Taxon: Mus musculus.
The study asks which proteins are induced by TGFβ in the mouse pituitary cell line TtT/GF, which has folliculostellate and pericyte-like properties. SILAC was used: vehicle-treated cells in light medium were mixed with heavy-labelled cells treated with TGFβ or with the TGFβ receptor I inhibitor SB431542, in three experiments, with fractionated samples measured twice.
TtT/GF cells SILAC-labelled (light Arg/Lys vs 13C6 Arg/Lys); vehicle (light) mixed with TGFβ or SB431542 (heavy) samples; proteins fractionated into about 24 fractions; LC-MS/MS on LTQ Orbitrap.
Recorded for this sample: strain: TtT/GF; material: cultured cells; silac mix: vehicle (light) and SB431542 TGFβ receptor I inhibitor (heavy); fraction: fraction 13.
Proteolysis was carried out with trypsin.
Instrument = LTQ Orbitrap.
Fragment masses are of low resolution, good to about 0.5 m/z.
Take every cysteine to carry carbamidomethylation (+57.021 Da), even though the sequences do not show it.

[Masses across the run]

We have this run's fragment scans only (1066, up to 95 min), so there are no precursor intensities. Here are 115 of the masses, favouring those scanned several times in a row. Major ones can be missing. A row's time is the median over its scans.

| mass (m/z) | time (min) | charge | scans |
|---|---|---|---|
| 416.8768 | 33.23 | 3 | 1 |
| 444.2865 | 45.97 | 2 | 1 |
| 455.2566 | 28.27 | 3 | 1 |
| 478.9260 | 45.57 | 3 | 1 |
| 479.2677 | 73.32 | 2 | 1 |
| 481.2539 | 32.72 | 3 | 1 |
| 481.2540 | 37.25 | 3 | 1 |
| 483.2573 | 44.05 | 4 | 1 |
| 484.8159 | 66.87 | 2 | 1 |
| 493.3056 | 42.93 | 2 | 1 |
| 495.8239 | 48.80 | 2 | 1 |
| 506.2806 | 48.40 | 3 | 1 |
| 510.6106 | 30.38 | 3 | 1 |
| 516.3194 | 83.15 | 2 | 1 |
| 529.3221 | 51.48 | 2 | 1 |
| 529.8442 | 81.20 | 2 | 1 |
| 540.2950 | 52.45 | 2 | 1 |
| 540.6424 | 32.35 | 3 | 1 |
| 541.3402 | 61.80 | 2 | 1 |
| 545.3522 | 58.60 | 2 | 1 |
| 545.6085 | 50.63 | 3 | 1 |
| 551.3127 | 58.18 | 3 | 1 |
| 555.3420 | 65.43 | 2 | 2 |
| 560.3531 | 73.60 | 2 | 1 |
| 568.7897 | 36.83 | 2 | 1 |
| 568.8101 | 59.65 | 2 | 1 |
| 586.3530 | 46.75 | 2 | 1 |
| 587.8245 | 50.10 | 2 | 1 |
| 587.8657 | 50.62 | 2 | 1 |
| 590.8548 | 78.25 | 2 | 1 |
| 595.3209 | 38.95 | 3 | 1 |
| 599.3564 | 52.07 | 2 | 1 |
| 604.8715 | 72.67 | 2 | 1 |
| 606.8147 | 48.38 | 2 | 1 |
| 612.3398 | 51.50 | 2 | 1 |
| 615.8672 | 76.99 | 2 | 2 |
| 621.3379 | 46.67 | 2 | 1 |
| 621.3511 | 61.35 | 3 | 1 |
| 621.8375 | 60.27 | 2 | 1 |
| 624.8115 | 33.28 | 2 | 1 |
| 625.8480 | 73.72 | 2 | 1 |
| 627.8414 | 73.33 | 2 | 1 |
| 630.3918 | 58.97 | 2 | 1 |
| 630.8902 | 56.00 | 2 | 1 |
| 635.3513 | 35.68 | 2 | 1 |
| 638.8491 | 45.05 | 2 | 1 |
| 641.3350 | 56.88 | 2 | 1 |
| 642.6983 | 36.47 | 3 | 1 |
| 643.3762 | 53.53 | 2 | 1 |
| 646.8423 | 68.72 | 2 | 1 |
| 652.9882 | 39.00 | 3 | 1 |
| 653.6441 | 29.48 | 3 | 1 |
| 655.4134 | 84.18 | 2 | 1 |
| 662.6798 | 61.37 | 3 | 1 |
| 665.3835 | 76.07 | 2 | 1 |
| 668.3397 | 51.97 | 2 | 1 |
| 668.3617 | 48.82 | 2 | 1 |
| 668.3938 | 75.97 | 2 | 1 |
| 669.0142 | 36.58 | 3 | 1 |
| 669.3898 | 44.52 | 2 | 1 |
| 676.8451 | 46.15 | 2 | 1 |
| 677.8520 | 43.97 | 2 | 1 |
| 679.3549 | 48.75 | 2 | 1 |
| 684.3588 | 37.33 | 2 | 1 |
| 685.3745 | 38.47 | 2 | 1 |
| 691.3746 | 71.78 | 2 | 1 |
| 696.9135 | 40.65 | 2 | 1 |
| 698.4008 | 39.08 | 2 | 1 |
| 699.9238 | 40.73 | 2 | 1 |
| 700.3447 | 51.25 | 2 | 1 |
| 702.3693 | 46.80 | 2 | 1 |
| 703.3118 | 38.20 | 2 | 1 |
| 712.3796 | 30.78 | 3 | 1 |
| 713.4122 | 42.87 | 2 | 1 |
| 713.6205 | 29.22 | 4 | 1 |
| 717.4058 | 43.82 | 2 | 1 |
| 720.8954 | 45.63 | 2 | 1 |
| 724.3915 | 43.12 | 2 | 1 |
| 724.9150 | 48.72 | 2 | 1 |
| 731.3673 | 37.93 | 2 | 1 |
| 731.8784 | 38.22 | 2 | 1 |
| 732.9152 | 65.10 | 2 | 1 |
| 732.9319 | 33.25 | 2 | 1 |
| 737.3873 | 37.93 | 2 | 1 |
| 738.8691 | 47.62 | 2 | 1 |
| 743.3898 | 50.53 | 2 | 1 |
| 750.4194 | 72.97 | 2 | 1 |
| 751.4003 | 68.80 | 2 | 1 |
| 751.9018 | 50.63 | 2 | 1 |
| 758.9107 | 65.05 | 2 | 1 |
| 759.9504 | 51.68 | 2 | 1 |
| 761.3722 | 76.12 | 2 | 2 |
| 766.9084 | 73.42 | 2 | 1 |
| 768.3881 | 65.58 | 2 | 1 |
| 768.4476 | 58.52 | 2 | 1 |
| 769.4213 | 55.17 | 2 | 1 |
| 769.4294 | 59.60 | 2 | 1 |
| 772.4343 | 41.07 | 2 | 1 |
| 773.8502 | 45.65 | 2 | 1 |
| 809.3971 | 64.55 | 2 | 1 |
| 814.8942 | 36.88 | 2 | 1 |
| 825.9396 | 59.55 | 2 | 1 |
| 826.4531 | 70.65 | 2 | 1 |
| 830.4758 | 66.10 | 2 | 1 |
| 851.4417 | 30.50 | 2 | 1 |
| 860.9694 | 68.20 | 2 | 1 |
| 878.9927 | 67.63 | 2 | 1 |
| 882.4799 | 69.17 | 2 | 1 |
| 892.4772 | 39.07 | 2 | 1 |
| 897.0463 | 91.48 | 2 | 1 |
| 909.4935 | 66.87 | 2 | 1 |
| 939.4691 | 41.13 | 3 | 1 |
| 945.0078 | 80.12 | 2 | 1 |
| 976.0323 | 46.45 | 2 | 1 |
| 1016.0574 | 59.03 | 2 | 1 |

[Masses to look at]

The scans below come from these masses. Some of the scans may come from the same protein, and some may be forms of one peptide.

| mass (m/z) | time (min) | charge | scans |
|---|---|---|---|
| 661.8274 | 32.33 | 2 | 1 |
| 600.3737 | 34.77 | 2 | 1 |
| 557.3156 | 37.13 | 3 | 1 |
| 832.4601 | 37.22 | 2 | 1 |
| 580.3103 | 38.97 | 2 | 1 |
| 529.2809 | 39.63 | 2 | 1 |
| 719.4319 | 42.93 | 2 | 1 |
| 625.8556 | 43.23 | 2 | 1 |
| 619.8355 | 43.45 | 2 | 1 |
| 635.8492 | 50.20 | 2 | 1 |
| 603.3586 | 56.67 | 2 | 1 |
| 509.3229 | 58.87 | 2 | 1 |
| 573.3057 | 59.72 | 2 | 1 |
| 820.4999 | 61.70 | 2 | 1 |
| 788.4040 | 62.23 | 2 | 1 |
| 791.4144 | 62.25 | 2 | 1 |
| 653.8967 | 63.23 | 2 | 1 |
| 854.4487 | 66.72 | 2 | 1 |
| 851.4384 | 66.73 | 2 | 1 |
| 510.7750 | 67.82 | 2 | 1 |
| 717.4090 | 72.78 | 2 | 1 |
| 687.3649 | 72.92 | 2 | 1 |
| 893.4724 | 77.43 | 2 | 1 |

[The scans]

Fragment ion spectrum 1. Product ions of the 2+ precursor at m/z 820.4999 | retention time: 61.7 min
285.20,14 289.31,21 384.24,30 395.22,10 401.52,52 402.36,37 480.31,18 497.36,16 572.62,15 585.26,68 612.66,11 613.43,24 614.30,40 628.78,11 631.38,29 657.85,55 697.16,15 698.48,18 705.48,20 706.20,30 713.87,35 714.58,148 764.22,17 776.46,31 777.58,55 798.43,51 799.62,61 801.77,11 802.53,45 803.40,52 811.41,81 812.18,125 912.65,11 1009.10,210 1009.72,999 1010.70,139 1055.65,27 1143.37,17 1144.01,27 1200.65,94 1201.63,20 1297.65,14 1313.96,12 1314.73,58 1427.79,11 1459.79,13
Peak identities:
y4+	585.26
y8+	1009.72
y10+ +GK[+6.0201]	1200.65
y11+ +N	1314.73
y11++	657.85
y12++ +I	714.58
b6+	631.38
b10+	1055.65
b13+ +FQE	1459.79
b6-H2O+	613.43
b6-NH3+	614.30
precursor-H2O++	811.41
precursor-NH3++	812.18
y8+ 13C	1010.70
y10+ 13C	1201.63
Possible peptides:
1. LVINGK[+6.0201]PITIFQER[+6.0201] (99%)
Protein: Glyceraldehyde-3-phosphate dehydrogenase (Gapdh, P16858)

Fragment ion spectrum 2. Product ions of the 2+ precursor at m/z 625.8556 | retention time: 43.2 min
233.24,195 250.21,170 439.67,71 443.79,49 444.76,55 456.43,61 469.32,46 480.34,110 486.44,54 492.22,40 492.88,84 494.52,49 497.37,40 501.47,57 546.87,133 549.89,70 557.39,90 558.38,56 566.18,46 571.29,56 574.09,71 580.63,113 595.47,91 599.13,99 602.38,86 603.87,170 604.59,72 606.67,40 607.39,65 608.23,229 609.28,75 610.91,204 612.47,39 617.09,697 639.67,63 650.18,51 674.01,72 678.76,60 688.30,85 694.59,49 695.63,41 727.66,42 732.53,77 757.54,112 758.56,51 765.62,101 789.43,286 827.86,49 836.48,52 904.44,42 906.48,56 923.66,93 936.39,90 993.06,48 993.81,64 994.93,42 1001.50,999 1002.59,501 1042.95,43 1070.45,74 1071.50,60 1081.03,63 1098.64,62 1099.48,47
Peak identities:
y4+	486.44
y5+ +A	557.39
y7+ +TV	757.54
y8+ +F	904.44
y9+ +P	1001.50
y9++	501.47
b2+ +SR[+6.0201]	250.21
b4+ +PF	494.52
b5+ +T	595.47
b6+ +V	694.59
b7+ +A	765.62
b8+ +A	836.48
b9+ +S	923.66
y4-NH3+	469.32
b2-NH3+	233.24
b9-NH3+	906.48
precursor-H2O++	617.09
y7+ 13C	758.56
y9+ 13C	1002.59
Possible peptides:
1. SR[+6.0201]PFTVAASFR[+6.0201] (99%)
Protein: LIM domain and actin-binding protein 1 (Lima1, Q9ERG0)

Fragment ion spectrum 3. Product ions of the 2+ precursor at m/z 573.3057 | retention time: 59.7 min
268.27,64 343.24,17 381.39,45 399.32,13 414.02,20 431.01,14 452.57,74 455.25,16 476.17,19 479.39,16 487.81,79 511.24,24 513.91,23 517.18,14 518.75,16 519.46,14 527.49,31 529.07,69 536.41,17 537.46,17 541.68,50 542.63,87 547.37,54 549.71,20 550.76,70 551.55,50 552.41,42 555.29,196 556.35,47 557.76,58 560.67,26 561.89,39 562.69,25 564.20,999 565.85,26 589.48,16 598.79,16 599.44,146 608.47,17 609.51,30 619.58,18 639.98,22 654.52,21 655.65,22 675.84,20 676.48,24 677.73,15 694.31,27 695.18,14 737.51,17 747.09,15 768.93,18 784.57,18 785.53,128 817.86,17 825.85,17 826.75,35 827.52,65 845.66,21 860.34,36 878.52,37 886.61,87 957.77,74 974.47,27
Peak identities:
y2+ +SR[+6.0201]	268.27
y3+ +L	381.39
y5+ +FA	599.44
y6+ +W	785.53
y7+ +T	886.61
y8+ +A	957.77
b5+	547.37
b6+ +F	694.31
b8+ +AL	878.52
b6-H2O+	676.48
precursor-H2O++	564.20
b6+ 13C	695.18
Possible peptides:
1. TSATWFALSR[+6.0201] (99%)
Protein: Sodium/potassium-transporting ATPase subunit alpha-1 (Atp1a1, Q8VDN2)

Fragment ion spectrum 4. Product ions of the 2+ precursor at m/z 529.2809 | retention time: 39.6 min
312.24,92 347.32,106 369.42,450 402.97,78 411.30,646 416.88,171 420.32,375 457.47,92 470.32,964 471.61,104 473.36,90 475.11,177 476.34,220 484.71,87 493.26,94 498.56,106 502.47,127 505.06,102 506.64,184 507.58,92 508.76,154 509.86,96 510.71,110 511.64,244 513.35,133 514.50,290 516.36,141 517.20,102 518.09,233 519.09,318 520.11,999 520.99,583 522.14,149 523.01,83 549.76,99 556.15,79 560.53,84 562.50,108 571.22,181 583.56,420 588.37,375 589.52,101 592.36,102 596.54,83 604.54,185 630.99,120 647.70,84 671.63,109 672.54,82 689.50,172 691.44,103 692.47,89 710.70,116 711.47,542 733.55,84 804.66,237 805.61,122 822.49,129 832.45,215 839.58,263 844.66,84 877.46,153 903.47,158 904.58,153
Peak identities:
y2+ +MR[+6.0201]	312.24
y3+ +G	369.42
y4+ +T	470.32
y5+ +I	583.56
y6+ +Q	711.47
y7+ +Q	839.58
y7++	420.32
b3+ +FAQ	347.32
b5+ +QI	588.37
b6+ +T	689.50
b8+ +GM	877.46
y7-NH3+	822.49
precursor-H2O++	520.11
b5+ 13C	589.52
Possible peptides:
1. FAQQITGMR[+6.0201] (99%)
Protein: Ras-related protein Rab-12 (Rab12, P35283)

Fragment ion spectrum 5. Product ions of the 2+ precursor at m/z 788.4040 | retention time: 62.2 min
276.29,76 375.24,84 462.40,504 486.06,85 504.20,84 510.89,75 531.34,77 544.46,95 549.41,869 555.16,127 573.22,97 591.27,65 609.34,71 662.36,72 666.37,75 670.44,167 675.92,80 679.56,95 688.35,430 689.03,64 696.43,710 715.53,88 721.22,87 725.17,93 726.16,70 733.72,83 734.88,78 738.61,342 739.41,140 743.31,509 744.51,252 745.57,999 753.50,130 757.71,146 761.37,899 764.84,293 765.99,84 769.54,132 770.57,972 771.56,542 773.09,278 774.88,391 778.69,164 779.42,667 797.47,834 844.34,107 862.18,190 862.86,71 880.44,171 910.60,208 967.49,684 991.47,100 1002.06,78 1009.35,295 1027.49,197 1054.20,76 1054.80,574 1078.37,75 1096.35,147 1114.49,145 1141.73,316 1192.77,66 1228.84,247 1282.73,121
Peak identities:
y2+ +TR	276.29
y3+ +V	375.24
y4+ +S	462.40
y5+ +S	549.41
y6+ +F	696.43
y7+ +T	797.47
y8+ +I	910.60
y9+ +G	967.49
y10+ +S	1054.80
y11+ +S	1141.73
y12+ +S	1228.84
y13++ +F	688.35
b6+	609.34
b7+ +G	666.37
b9+ +IT	880.44
b10+ +F	1027.49
b11+ +S	1114.49
y5-H2O+	531.34
b5-H2O+	504.20
b6-H2O+	591.27
b8-H2O+	761.37
b13-H2O+	1282.73
y13-H2O++ or y6-NH3+	679.56
Possible peptides:
1. VTFSSSGITFSSVTR (99%)
Protein: Junctional adhesion molecule A (F11r, O88792)

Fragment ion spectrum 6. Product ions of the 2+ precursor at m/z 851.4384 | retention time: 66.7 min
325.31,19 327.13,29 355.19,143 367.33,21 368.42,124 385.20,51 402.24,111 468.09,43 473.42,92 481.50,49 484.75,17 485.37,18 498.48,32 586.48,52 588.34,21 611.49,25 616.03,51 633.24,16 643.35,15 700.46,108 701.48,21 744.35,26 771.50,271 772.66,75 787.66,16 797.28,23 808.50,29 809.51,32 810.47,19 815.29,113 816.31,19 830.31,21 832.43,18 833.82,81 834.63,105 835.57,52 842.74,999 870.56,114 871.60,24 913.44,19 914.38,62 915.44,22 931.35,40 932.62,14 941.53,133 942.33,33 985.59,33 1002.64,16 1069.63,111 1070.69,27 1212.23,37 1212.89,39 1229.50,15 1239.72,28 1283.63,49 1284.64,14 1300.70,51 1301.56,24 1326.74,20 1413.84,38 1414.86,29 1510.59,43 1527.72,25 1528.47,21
Peak identities:
y4+	402.24
y5+ +A	473.42
y6+ +I	586.48
y7+ +N	700.46
y8+ +A	771.50
y9+ +V	870.56
y10+ +A	941.53
y11+ +Q	1069.63
y13+ +GL	1239.72
y14+ +S	1326.74
y15+ +S	1413.84
b8+	832.43
b9+ +V	931.35
b13+	1300.70
b16+ +GGI	1527.72
y4-NH3+	385.20
b7-NH3+	744.35
b8-NH3+	815.29
b9-H2O+	913.44
b9-NH3+	914.38
b10-NH3+	985.59
b13-NH3+	1283.63
precursor-H2O++	842.74
y7+ 13C	701.48
y8+ 13C	772.66
b8-NH3+ 13C	816.31
y9+ 13C	871.60
b9-NH3+ 13C	915.44
y10+ 13C	942.33
y11+ 13C	1070.69
b13-NH3+ 13C	1284.64
b13+ 13C	1301.56
Possible peptides:
1. QCSSGLQAVANIAGGIR (99%)
Protein: 3-ketoacyl-CoA thiolase A, peroxisomal (Acaa1a, Q921H8) (or a close relative)

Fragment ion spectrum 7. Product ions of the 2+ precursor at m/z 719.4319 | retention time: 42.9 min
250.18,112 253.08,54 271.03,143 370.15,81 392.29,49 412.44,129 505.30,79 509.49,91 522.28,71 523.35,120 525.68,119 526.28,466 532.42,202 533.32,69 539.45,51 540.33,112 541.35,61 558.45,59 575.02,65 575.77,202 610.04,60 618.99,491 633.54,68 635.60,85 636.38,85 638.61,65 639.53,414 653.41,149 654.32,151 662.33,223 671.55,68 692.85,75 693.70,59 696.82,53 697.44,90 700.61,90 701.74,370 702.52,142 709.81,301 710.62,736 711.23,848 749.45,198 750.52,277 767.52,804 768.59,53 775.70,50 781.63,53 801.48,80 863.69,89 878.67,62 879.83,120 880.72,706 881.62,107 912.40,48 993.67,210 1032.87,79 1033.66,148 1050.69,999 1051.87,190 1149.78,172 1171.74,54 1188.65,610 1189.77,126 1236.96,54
Peak identities:
y2+ +PK[+6.0201]	250.18
y3+ +R[+6.0201]	412.44
y4+ +N	526.28
y5+ +L	639.53
y6+ +Q	767.52
y7+ +I	880.72
y8+ +L	993.67
y9+ +G	1050.69
y10+ +V	1149.78
y10++	575.77
y11+ +S	1236.96
y11++	618.99
y12++ +S	662.33
b6+	558.45
b7+ +I	671.55
b9+ +QL	912.40
b11+ +NR[+6.0201]	1188.65
y4-NH3+	509.49
y6-NH3+	750.52
y9-NH3+	1033.66
y11-H2O++	610.04
b3-H2O+	271.03
b4-H2O+	370.15
b6-H2O+	540.33
b7-H2O+	653.41
b7-NH3+	654.32
b8-H2O+	781.63
b11-NH3+	1171.74
precursor-H2O++	710.62
y6+ 13C	768.59
y7+ 13C	881.62
y9+ 13C	1051.87
b11+ 13C	1189.77
Possible peptides:
1. NSSVGLIQLNR[+6.0201]PK[+6.0201] (99%)
Protein: Enoyl-CoA hydratase, mitochondrial (Echs1, Q8BH95)

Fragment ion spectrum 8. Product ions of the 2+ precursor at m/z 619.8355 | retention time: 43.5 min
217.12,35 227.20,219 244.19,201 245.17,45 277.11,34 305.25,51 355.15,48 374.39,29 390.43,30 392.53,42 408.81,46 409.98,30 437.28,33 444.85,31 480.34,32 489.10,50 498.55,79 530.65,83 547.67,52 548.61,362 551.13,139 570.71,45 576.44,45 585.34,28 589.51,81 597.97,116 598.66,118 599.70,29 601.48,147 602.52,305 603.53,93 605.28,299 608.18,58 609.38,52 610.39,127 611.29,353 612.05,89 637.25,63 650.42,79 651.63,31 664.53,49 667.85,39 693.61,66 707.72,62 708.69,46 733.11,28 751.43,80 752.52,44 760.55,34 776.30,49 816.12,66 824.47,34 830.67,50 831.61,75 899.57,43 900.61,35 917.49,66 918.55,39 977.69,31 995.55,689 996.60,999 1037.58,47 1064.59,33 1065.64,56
Peak identities:
y4+	480.34
y5+ +A	551.13
y6+ +V	650.42
y7+ +T	751.43
y9+ +PF	995.55
b2+ +SR	244.19
b5+ +PFT	589.51
b9+	917.49
b10+ +F	1064.59
y2-NH3+	305.25
b2-NH3+	227.20
b9-H2O+	899.57
precursor-H2O++	611.29
y7+ 13C	752.52
b9+ 13C	918.55
Possible peptides:
1. SRPFTVAASFR (99%)
Protein: LIM domain and actin-binding protein 1 (Lima1, Q9ERG0)

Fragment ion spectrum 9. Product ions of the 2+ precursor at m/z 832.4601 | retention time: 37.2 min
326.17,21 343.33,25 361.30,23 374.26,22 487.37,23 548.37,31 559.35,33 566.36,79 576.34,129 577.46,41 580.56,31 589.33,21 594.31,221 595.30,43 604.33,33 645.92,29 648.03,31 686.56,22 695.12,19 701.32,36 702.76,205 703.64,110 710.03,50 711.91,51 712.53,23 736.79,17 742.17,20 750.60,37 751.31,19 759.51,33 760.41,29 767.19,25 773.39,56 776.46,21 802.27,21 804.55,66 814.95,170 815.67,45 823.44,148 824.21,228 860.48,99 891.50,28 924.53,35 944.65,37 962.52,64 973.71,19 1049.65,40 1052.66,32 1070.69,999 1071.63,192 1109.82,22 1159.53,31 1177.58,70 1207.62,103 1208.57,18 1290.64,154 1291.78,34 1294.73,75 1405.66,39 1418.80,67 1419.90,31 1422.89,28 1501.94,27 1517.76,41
Peak identities:
y3+ +QVK	374.26
y4+ +I	487.37
y7+ +ASQ	773.39
y8+ +S	860.48
y10+ +PL	1070.69
y11+ +H	1207.62
y11++	604.33
y12+ +S	1294.73
y12++	648.03
y13+ +Q	1422.89
y13++	711.91
b5+	594.31
b7+ +PL	804.55
b8+ +S	891.50
b9+ +A	962.52
b10+ +S	1049.65
b11+ +Q	1177.58
b12+ +I	1290.64
b13+ +Q	1418.80
b14+ +V	1517.76
y10-H2O+	1052.66
y13-NH3+	1405.66
b5-H2O+	576.34
b9-H2O+	944.65
b11-H2O+	1159.53
a5+	566.36
precursor-H2O++	823.44
b5-H2O+ 13C	577.46
b5+ 13C	595.30
y10+ 13C	1071.63
y11+ 13C	1208.57
b12+ 13C	1291.78
b13+ 13C	1419.90
Possible peptides:
1. LQQSHPLSASQIQVK (99%)
Protein: Spectrin alpha chain, non-erythrocytic 1 (Sptan1, P16546)

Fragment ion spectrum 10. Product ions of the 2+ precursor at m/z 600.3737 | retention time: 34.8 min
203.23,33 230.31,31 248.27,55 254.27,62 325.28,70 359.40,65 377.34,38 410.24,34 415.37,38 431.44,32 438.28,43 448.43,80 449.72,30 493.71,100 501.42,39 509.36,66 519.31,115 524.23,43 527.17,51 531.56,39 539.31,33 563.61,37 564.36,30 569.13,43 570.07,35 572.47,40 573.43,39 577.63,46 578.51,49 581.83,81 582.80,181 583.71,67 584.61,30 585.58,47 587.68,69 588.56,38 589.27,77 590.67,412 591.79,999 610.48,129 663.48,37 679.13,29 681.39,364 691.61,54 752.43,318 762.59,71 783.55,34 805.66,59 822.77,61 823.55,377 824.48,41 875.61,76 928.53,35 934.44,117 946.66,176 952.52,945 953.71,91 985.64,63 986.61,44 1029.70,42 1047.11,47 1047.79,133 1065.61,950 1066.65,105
Peak identities:
y2+ +TK[+6.0201]	254.27
y3+ +A	325.28
y4+ +L	438.28
y5+ +A	509.36
y6+ +T	610.48
y7+ +A	681.39
y8+ +A	752.43
y9+ +A	823.55
y10+ +E	952.52
y11+ +L	1065.61
b2+ +K[+6.0201]L	248.27
b3+ +E	377.34
b4+ +A	448.43
b5+ +A	519.31
b7+ +AT	691.61
b8+ +A	762.59
b9+ +L	875.61
b10+ +A	946.66
b11+ +T	1047.79
y9-H2O+	805.66
y10-H2O+	934.44
b2-H2O+	230.31
b3-H2O+	359.40
b4-NH3+	431.44
b5-H2O+	501.42
b6-H2O+	572.47
b10-H2O+	928.53
b11-H2O+	1029.70
precursor-H2O++	591.79
y9+ 13C	824.48
y10+ 13C	953.71
y11+ 13C	1066.65
Possible peptides:
1. K[+6.0201]LEAAATALATK[+6.0201] (99%)
Protein: Large ribosomal subunit protein uL4 (Rpl4, Q9D8E6)

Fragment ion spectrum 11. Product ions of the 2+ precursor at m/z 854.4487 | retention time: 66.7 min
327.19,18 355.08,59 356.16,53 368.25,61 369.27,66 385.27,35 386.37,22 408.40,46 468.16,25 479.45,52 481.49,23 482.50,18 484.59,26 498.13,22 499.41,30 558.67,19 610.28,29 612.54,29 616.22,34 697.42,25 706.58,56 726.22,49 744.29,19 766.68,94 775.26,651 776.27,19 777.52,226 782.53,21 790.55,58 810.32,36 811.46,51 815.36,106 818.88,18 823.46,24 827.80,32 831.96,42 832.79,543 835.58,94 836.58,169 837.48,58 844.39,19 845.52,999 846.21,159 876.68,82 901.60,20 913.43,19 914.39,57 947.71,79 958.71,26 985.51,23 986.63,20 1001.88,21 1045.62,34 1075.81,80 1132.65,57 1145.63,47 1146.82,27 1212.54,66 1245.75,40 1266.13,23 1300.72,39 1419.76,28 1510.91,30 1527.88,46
Compared with scan 6, this peptide measures about 6.02 Da heavier. The peaks in common include scan 6's b13+ and b16+. Shifted by that mass: scan 6's y4+ to 408.40, y5+ to 479.45, y7+ to 706.58, y8+ to 777.52, y9+ to 876.68.
Peak identities:
y4+	408.40
y5+ +A	479.45
y7+ +NI	706.58
y8+ +A	777.52
y9+ +V	876.68
y10+ +A	947.71
y11+ +Q	1075.81
y16++	790.55
b13+	1300.72
b16+ +GGI	1527.88
b8-NH3+	815.36
b10-NH3+	985.51
b16-NH3+	1510.91
precursor-H2O++	845.52
Possible peptides:
1. QCSSGLQAVANIAGGIR[+6.0201] (99%)
Protein: 3-ketoacyl-CoA thiolase A, peroxisomal (Acaa1a, Q921H8) (or a close relative)

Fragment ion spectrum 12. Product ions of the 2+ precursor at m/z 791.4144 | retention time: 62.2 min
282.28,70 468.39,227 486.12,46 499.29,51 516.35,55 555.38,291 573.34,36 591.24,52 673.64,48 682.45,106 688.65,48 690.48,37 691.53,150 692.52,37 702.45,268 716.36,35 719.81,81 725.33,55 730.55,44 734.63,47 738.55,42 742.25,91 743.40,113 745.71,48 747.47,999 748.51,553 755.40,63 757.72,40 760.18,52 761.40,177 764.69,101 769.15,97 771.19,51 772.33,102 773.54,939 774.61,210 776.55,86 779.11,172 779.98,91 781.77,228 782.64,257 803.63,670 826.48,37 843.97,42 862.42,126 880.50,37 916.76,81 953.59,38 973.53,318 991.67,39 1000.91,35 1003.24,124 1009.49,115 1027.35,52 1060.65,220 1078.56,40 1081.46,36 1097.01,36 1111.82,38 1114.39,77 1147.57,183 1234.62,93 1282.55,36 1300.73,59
Against scan 5, this peptide measures about 6.02 Da heavier. The peaks in common include scan 5's b9+ and b11+. Shifted by that mass: that scan's y2+ to 282.28, y4+ to 468.39, y5+ to 555.38, y6+ to 702.45, y7+ to 803.63.
Peak identities:
y2+ +TR[+6.0201]	282.28
y4+ +SV	468.39
y5+ +S	555.38
y6+ +F	702.45
y7+ +T	803.63
y8+ +I	916.76
y9+ +G	973.53
y10+ +S	1060.65
y11+ +S	1147.57
y12+ +S	1234.62
y13++ +F	691.53
y14++ +T	742.25
b9+	880.50
b11+ +FS	1114.39
b13+ +SV	1300.73
y13-H2O++	682.45
b6-H2O+	591.24
b8-H2O+	761.40
b9-H2O+	862.42
b10-H2O+	1009.49
b13-H2O+	1282.55
precursor-H2O++	782.64
Possible peptides:
1. VTFSSSGITFSSVTR[+6.0201] (99%)
Protein: Junctional adhesion molecule A (F11r, O88792)

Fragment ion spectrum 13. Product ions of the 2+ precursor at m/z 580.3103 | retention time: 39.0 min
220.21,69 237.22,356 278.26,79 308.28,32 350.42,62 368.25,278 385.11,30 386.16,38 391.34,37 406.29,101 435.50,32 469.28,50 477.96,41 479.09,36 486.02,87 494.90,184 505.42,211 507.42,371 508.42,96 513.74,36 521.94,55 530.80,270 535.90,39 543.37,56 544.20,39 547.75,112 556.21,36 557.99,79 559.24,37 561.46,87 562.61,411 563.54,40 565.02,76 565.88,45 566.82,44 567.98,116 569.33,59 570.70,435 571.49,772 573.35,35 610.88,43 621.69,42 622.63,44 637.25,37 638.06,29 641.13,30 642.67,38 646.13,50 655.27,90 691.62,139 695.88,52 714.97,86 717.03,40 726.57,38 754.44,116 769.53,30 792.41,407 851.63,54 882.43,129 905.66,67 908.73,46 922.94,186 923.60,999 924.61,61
Peak identities:
y2+ +PR[+6.0201]	278.26
y3+ +Q	406.29
y4+ +V	505.42
y5+ +W	691.62
y6+ +T	792.41
y7+ +M	923.60
y8++ +H	530.80
b2+ +VH	237.22
b3+ +M	368.25
b4+ +T	469.28
b5+ +W	655.27
b6+ +V	754.44
b7+ +Q	882.43
precursor-H2O++	571.49
y7+ 13C	924.61
Possible peptides:
1. VHMTWVQPR[+6.0201] (99%)
Protein: 26S proteasome non-ATPase regulatory subunit 13 (Psmd13, Q9WVJ2)

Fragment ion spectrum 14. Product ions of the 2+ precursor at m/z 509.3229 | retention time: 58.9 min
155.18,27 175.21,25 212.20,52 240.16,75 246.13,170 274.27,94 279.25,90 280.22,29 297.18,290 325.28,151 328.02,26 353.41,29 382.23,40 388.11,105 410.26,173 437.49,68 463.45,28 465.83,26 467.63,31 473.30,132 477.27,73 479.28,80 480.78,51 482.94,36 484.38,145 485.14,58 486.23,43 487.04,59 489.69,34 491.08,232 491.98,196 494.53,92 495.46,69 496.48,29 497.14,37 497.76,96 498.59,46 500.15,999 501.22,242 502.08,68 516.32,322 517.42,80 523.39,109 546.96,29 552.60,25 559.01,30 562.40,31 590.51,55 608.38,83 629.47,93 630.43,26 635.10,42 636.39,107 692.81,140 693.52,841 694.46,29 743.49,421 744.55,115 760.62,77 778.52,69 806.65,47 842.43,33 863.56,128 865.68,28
Peak identities:
y2+ +SK[+6.0201]	240.16
y4+ +GI	410.26
y5+ +L	523.39
y6+ +L	636.39
y7+ +G	693.52
y8+ +I	806.65
y9+ +G	863.56
y10++ +P	480.78
b2+ +GP	155.18
b3+ +G	212.20
b4+ +I	325.28
b5+ +G	382.23
b7+ +LL	608.38
b9+ +GI	778.52
b6-H2O+	477.27
a4+	297.18
precursor-H2O++	500.15
y7+ 13C	694.46
Possible peptides:
1. GPGIGLLGISK[+6.0201] (99%)
Protein: Acyl-coenzyme A thioesterase 1 (Acot1, O55137) (or a close relative)

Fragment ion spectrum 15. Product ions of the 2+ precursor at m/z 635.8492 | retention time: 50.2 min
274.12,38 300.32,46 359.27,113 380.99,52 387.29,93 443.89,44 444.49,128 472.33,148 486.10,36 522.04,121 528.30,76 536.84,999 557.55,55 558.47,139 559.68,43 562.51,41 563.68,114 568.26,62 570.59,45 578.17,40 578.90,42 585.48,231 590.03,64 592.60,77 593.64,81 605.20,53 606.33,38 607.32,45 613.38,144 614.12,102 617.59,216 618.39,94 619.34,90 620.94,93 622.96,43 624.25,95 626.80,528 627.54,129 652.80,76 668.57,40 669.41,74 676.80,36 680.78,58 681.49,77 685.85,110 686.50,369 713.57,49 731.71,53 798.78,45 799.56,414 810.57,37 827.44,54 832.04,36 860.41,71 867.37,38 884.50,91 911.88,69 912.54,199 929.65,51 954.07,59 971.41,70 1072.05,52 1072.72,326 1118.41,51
Peak identities:
y2+ +FK[+6.0201]	300.32
y3+ +S	387.29
y5+ +NG	558.47
y6+ +Q	686.50
y7+ +I	799.56
y8+ +L	912.54
y9+ +C	1072.72
y9++	536.84
b3+ +VVC	359.27
b4+ +L	472.33
b5+ +I	585.48
b6+ +Q	713.57
b7+ +N	827.44
b8+ +G	884.50
y6-NH3+	669.41
b7-NH3+	810.57
y4+ or a4+	444.49
precursor-H2O++	626.80
Possible peptides:
1. VVCLIQNGSFK[+6.0201] (99%)
Protein: Signal recognition particle subunit SRP72 (Srp72, F8VQC1)

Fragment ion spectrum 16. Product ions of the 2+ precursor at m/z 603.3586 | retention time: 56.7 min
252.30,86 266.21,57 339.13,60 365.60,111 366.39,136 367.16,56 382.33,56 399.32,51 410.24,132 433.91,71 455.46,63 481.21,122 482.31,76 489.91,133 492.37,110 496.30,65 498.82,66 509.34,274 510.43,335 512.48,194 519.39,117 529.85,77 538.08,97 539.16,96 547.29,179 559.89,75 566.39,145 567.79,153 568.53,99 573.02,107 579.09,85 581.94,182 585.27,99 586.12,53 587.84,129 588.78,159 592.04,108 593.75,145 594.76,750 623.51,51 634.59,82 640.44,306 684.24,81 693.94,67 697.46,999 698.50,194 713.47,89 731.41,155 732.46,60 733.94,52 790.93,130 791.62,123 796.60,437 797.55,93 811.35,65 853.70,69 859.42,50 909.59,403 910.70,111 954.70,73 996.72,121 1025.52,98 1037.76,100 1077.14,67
Peak identities:
y2+ +AR[+6.0201]	252.30
y4+ +FI	512.48
y5+ +Q	640.44
y6+ +G	697.46
y7+ +V	796.60
y8+ +L	909.59
y8++	455.46
y9+ +Q	1037.76
y9++	519.39
y10++ +P	567.79
b4+	410.24
b5+ +V	509.34
b6+ +G	566.39
b9+ +QFI	954.70
b10+ +A	1025.52
y5-NH3+	623.51
b5-NH3+	492.37
a4+	382.33
precursor-H2O++	594.76
y6+ 13C	698.50
y7+ 13C	797.55
y8+ 13C	910.70
Possible peptides:
1. APQLVGQFIAR[+6.0201] (99%)
Protein: Programmed cell death protein 4 (Pdcd4, Q61823)

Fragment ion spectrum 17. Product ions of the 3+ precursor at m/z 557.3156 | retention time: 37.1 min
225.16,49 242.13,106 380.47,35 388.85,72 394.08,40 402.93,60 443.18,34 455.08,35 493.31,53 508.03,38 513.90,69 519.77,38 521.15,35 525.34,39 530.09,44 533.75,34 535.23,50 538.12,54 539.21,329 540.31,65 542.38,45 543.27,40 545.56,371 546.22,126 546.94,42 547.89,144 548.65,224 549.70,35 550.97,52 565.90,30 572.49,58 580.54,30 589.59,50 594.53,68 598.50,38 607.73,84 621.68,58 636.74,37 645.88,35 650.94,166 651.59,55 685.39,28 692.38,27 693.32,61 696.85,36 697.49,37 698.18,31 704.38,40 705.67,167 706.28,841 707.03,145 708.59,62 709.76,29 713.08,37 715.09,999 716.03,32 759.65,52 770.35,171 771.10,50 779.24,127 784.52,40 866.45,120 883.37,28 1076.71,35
Against scan 9, the neutral mass is about 6.02 Da heavier. Shifted by that mass, divided by the ion's charge: scan 9's y4+ to 493.31, y8+ to 866.45, y10+ to 1076.71, y11++ to 607.73, y12++ to 650.94.
Peak identities:
y4+	493.31
y6+ +SQ	708.59
y8+ +SA	866.45
y10+ +PL	1076.71
y10++	539.21
y11++ +H	607.73
y12++ +S	650.94
y13++ +Q	715.09
y14++ +Q	779.24
b2+ +LQ	242.13
b7++	402.93
b10++ +SAS	525.34
b11++ +Q	589.59
b12++ +I	645.88
b14++ +QV	759.65
b2-NH3+	225.16
y14-H2O++ or y14-NH3++	770.35
y6+ 13C	709.76
Possible peptides:
1. LQQSHPLSASQIQVK[+6.0201] (99%)
Protein: Spectrin alpha chain, non-erythrocytic 1 (Sptan1, P16546)

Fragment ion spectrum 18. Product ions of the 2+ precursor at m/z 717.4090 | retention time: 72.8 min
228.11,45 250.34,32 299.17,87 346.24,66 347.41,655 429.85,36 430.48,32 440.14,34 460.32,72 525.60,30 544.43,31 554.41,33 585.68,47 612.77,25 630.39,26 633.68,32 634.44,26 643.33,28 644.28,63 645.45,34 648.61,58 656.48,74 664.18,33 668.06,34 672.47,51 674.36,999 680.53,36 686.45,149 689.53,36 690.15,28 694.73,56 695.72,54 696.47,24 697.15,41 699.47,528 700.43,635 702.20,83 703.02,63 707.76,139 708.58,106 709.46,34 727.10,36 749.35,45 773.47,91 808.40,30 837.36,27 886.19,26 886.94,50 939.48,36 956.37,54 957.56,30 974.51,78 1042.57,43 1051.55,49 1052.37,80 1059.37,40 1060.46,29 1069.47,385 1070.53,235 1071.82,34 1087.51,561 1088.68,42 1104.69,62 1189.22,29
Peak identities:
y3+ +PPK[+6.0201]	347.41
y4+ +I	460.32
y6+ +LI	686.45
y7+ +S	773.47
y10+ +SMI	1104.69
b10+	974.51
b11+ +I	1087.51
b7-H2O+	643.33
b7-NH3+	644.28
b7-NH3+ 13C	645.45
b11+ 13C	1088.68
Possible peptides:
1. GNGTSMISLIIPPK[+6.0201] (99%)
Protein: Eukaryotic peptide chain release factor subunit 1 (Etf1, Q8BWY3)

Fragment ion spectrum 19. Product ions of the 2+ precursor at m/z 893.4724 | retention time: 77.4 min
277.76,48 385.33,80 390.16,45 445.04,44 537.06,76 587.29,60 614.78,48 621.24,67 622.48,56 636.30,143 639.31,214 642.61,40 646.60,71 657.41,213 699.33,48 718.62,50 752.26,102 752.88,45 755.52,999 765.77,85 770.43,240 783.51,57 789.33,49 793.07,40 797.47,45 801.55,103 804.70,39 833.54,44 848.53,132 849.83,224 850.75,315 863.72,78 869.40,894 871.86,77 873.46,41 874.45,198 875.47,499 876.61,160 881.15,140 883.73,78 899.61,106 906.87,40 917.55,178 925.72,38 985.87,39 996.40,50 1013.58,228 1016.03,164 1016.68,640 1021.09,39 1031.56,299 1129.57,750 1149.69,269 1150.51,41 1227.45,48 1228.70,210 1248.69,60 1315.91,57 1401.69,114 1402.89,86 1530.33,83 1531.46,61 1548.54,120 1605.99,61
Peak identities:
y3+ +FGR[+6.0201]	385.33
y6+ +PCL	755.52
y7+ +N	869.40
y8+ +F	1016.68
y9+ +I	1129.57
y10+ +V	1228.70
y10++	614.78
y13++ +QSS	765.77
y14++ +A	801.55
b7+	657.41
b8+ +I	770.43
b9+ +F	917.55
b10+ +N	1031.56
b13+ +PCL	1401.69
b15+ +FG	1605.99
b7-H2O+	639.31
b9-H2O+	899.61
b10-H2O+	1013.58
Possible peptides:
1. AIAQSSVIFNPCLFGR[+6.0201] (99%)
Protein: Liver carboxylesterase 1 (Ces1, Q8VCC2)

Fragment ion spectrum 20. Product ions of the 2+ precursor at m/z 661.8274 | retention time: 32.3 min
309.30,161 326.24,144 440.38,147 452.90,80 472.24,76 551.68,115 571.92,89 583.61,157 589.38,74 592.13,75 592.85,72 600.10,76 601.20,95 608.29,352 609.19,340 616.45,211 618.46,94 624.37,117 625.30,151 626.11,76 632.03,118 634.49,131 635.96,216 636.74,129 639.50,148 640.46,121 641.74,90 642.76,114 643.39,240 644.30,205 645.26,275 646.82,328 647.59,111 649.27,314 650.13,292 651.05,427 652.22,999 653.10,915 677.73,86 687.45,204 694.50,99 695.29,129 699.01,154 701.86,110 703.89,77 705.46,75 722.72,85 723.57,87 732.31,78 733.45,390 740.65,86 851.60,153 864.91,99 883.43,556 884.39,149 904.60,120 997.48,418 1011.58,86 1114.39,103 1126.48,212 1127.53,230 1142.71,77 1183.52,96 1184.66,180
Peak identities:
y3+ +CMR[+6.0201]	472.24
y4+ +Q	600.10
y5+ +S	687.45
y7+ +PV	883.43
y8+ +N	997.48
b2+ +YR[+6.0201]	326.24
b3+ +N	440.38
b6+ +PVS	723.57
b7+ +Q	851.60
b8+ +C	1011.58
b2-NH3+	309.30
b5-H2O+	618.46
b6-H2O+	705.46
y7+ 13C	884.39
Possible peptides:
1. YR[+6.0201]NPVSQCMR[+6.0201] (99%)
Protein: TAR DNA-binding protein 43 (Tardbp, Q921F2)

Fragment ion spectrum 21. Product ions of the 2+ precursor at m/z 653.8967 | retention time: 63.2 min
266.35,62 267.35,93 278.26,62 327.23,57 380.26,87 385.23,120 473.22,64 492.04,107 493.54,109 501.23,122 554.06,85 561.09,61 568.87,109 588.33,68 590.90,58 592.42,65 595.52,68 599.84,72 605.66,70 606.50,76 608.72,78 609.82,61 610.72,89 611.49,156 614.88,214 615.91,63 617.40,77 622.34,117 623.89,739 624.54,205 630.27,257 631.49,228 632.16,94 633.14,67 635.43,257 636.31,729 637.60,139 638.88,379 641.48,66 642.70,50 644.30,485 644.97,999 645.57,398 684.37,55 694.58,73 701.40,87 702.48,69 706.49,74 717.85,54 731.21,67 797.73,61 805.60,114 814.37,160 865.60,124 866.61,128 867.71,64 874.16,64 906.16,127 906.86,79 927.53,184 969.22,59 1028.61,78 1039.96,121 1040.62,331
Peak identities:
y2+ +NK[+6.0201]	267.35
y3+ +I	380.26
y4+ +L	493.54
y5+ +L	606.50
y10++	568.87
b7+	701.40
b8+ +L	814.37
b9+ +L	927.53
b10+ +I	1040.62
y5-H2O+	588.33
b7-NH3+	684.37
precursor-H2O++	644.97
Possible peptides:
1. AVMVSNVLLINK[+6.0201] (98%)
Protein: Guanine deaminase (Gda, Q9R111)

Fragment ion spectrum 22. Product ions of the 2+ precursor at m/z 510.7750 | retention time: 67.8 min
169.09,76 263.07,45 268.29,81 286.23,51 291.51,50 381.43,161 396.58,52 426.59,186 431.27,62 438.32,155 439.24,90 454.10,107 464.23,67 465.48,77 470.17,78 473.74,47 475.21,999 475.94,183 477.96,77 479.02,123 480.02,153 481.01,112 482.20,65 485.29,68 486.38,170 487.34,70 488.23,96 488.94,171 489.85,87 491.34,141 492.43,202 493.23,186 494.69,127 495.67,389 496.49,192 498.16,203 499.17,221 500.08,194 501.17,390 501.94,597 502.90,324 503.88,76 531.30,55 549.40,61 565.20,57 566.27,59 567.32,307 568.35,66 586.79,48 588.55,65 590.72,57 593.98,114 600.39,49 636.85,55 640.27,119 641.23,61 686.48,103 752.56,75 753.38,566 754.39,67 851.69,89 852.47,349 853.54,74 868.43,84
Peak identities:
y4+	567.32
y5+ +W	753.38
y6+ +V	852.47
y7++ +P	475.21
b2+ +AP	169.09
b3+ +V	268.29
b5+ +WW	640.27
b7+ +PM	868.43
precursor-H2O++	501.94
y4+ 13C	568.35
b5+ 13C	641.23
y5+ 13C	754.39
y6+ 13C	853.54
Possible peptides:
1. APVWWPMK[+6.0201] (99%)
Protein: Isoform 2 of Four and a half LIM domains protein 1 (Fhl1, P97447-2) (or a close relative)

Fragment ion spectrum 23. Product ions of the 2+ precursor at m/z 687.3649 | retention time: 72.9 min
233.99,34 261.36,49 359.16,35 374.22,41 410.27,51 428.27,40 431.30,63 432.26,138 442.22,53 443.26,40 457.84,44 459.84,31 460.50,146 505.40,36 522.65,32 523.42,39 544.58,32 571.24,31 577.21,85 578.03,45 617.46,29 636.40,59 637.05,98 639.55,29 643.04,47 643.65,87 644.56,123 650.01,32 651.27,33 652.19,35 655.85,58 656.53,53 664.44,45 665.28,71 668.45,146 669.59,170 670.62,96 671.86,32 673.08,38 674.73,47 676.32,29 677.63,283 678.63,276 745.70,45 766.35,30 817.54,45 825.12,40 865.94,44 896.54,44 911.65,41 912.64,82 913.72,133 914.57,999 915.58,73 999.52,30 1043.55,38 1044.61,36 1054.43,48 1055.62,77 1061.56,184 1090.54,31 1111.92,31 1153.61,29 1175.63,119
Peak identities:
y3+ +FMK[+6.0201]	431.30
y4+ +L	544.58
y5+ +V	643.65
y7+ +SS	817.54
y8+ +P	914.57
y9+ +F	1061.56
y10+ +N	1175.63
y11++ +P	637.05
b4+	460.50
b6+ +PS	644.56
b10+	1090.54
y8-H2O+	896.54
y9-H2O+	1043.55
b4-H2O+	442.22
a4+	432.26
Possible peptides:
1. TPNFPSSVLFMK[+6.0201] (99%)
Protein: Myoferlin (Myof, Q69ZN7)

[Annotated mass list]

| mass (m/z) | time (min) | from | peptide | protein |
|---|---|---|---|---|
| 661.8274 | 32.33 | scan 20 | YR[+6.0201]NPVSQCMR[+6.0201] | Tardbp |
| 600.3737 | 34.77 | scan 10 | K[+6.0201]LEAAATALATK[+6.0201] | Rpl4 |
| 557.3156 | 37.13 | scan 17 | LQQSHPLSASQIQVK[+6.0201] | Sptan1 |
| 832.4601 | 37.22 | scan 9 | LQQSHPLSASQIQVK | Sptan1 |
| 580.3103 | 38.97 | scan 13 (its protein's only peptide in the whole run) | VHMTWVQPR[+6.0201] | Psmd13 (rests on one peptide) |
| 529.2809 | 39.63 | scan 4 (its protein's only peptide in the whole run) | FAQQITGMR[+6.0201] | Rab12 (rests on one peptide) |
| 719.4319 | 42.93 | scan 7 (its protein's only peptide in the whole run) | NSSVGLIQLNR[+6.0201]PK[+6.0201] | Echs1 (rests on one peptide) |
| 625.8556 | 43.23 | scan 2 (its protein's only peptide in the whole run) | SR[+6.0201]PFTVAASFR[+6.0201] | Lima1 (rests on one peptide) |
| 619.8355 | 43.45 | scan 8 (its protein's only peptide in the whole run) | SRPFTVAASFR | Lima1 (rests on one peptide) |
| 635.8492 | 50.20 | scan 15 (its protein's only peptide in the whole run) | VVCLIQNGSFK[+6.0201] | Srp72 (rests on one peptide) |
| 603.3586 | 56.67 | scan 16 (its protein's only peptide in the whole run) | APQLVGQFIAR[+6.0201] | Pdcd4 (rests on one peptide) |
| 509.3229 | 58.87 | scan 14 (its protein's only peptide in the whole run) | GPGIGLLGISK[+6.0201] | Acot1 (or a close relative) (rests on one peptide) |
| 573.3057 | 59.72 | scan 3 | TSATWFALSR[+6.0201] | Atp1a1 |
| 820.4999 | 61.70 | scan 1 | LVINGK[+6.0201]PITIFQER[+6.0201] | Gapdh |
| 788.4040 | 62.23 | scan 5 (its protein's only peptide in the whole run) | VTFSSSGITFSSVTR | F11r (rests on one peptide) |
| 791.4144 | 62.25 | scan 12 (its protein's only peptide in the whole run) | VTFSSSGITFSSVTR[+6.0201] | F11r (rests on one peptide) |
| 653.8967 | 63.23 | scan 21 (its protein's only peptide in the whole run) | AVMVSNVLLINK[+6.0201] | Gda (rests on one peptide) |
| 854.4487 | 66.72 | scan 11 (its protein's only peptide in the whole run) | QCSSGLQAVANIAGGIR[+6.0201] | Acaa1a (or a close relative) (rests on one peptide) |
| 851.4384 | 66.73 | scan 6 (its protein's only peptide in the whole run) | QCSSGLQAVANIAGGIR | Acaa1a (or a close relative) (rests on one peptide) |
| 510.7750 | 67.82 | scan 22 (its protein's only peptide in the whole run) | APVWWPMK[+6.0201] | Fhl1 (or a close relative) (rests on one peptide) |
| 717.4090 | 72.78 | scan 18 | GNGTSMISLIIPPK[+6.0201] | Etf1 |
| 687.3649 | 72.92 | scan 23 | TPNFPSSVLFMK[+6.0201] | Myof |
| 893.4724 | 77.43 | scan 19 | AIAQSSVIFNPCLFGR[+6.0201] | Ces1 |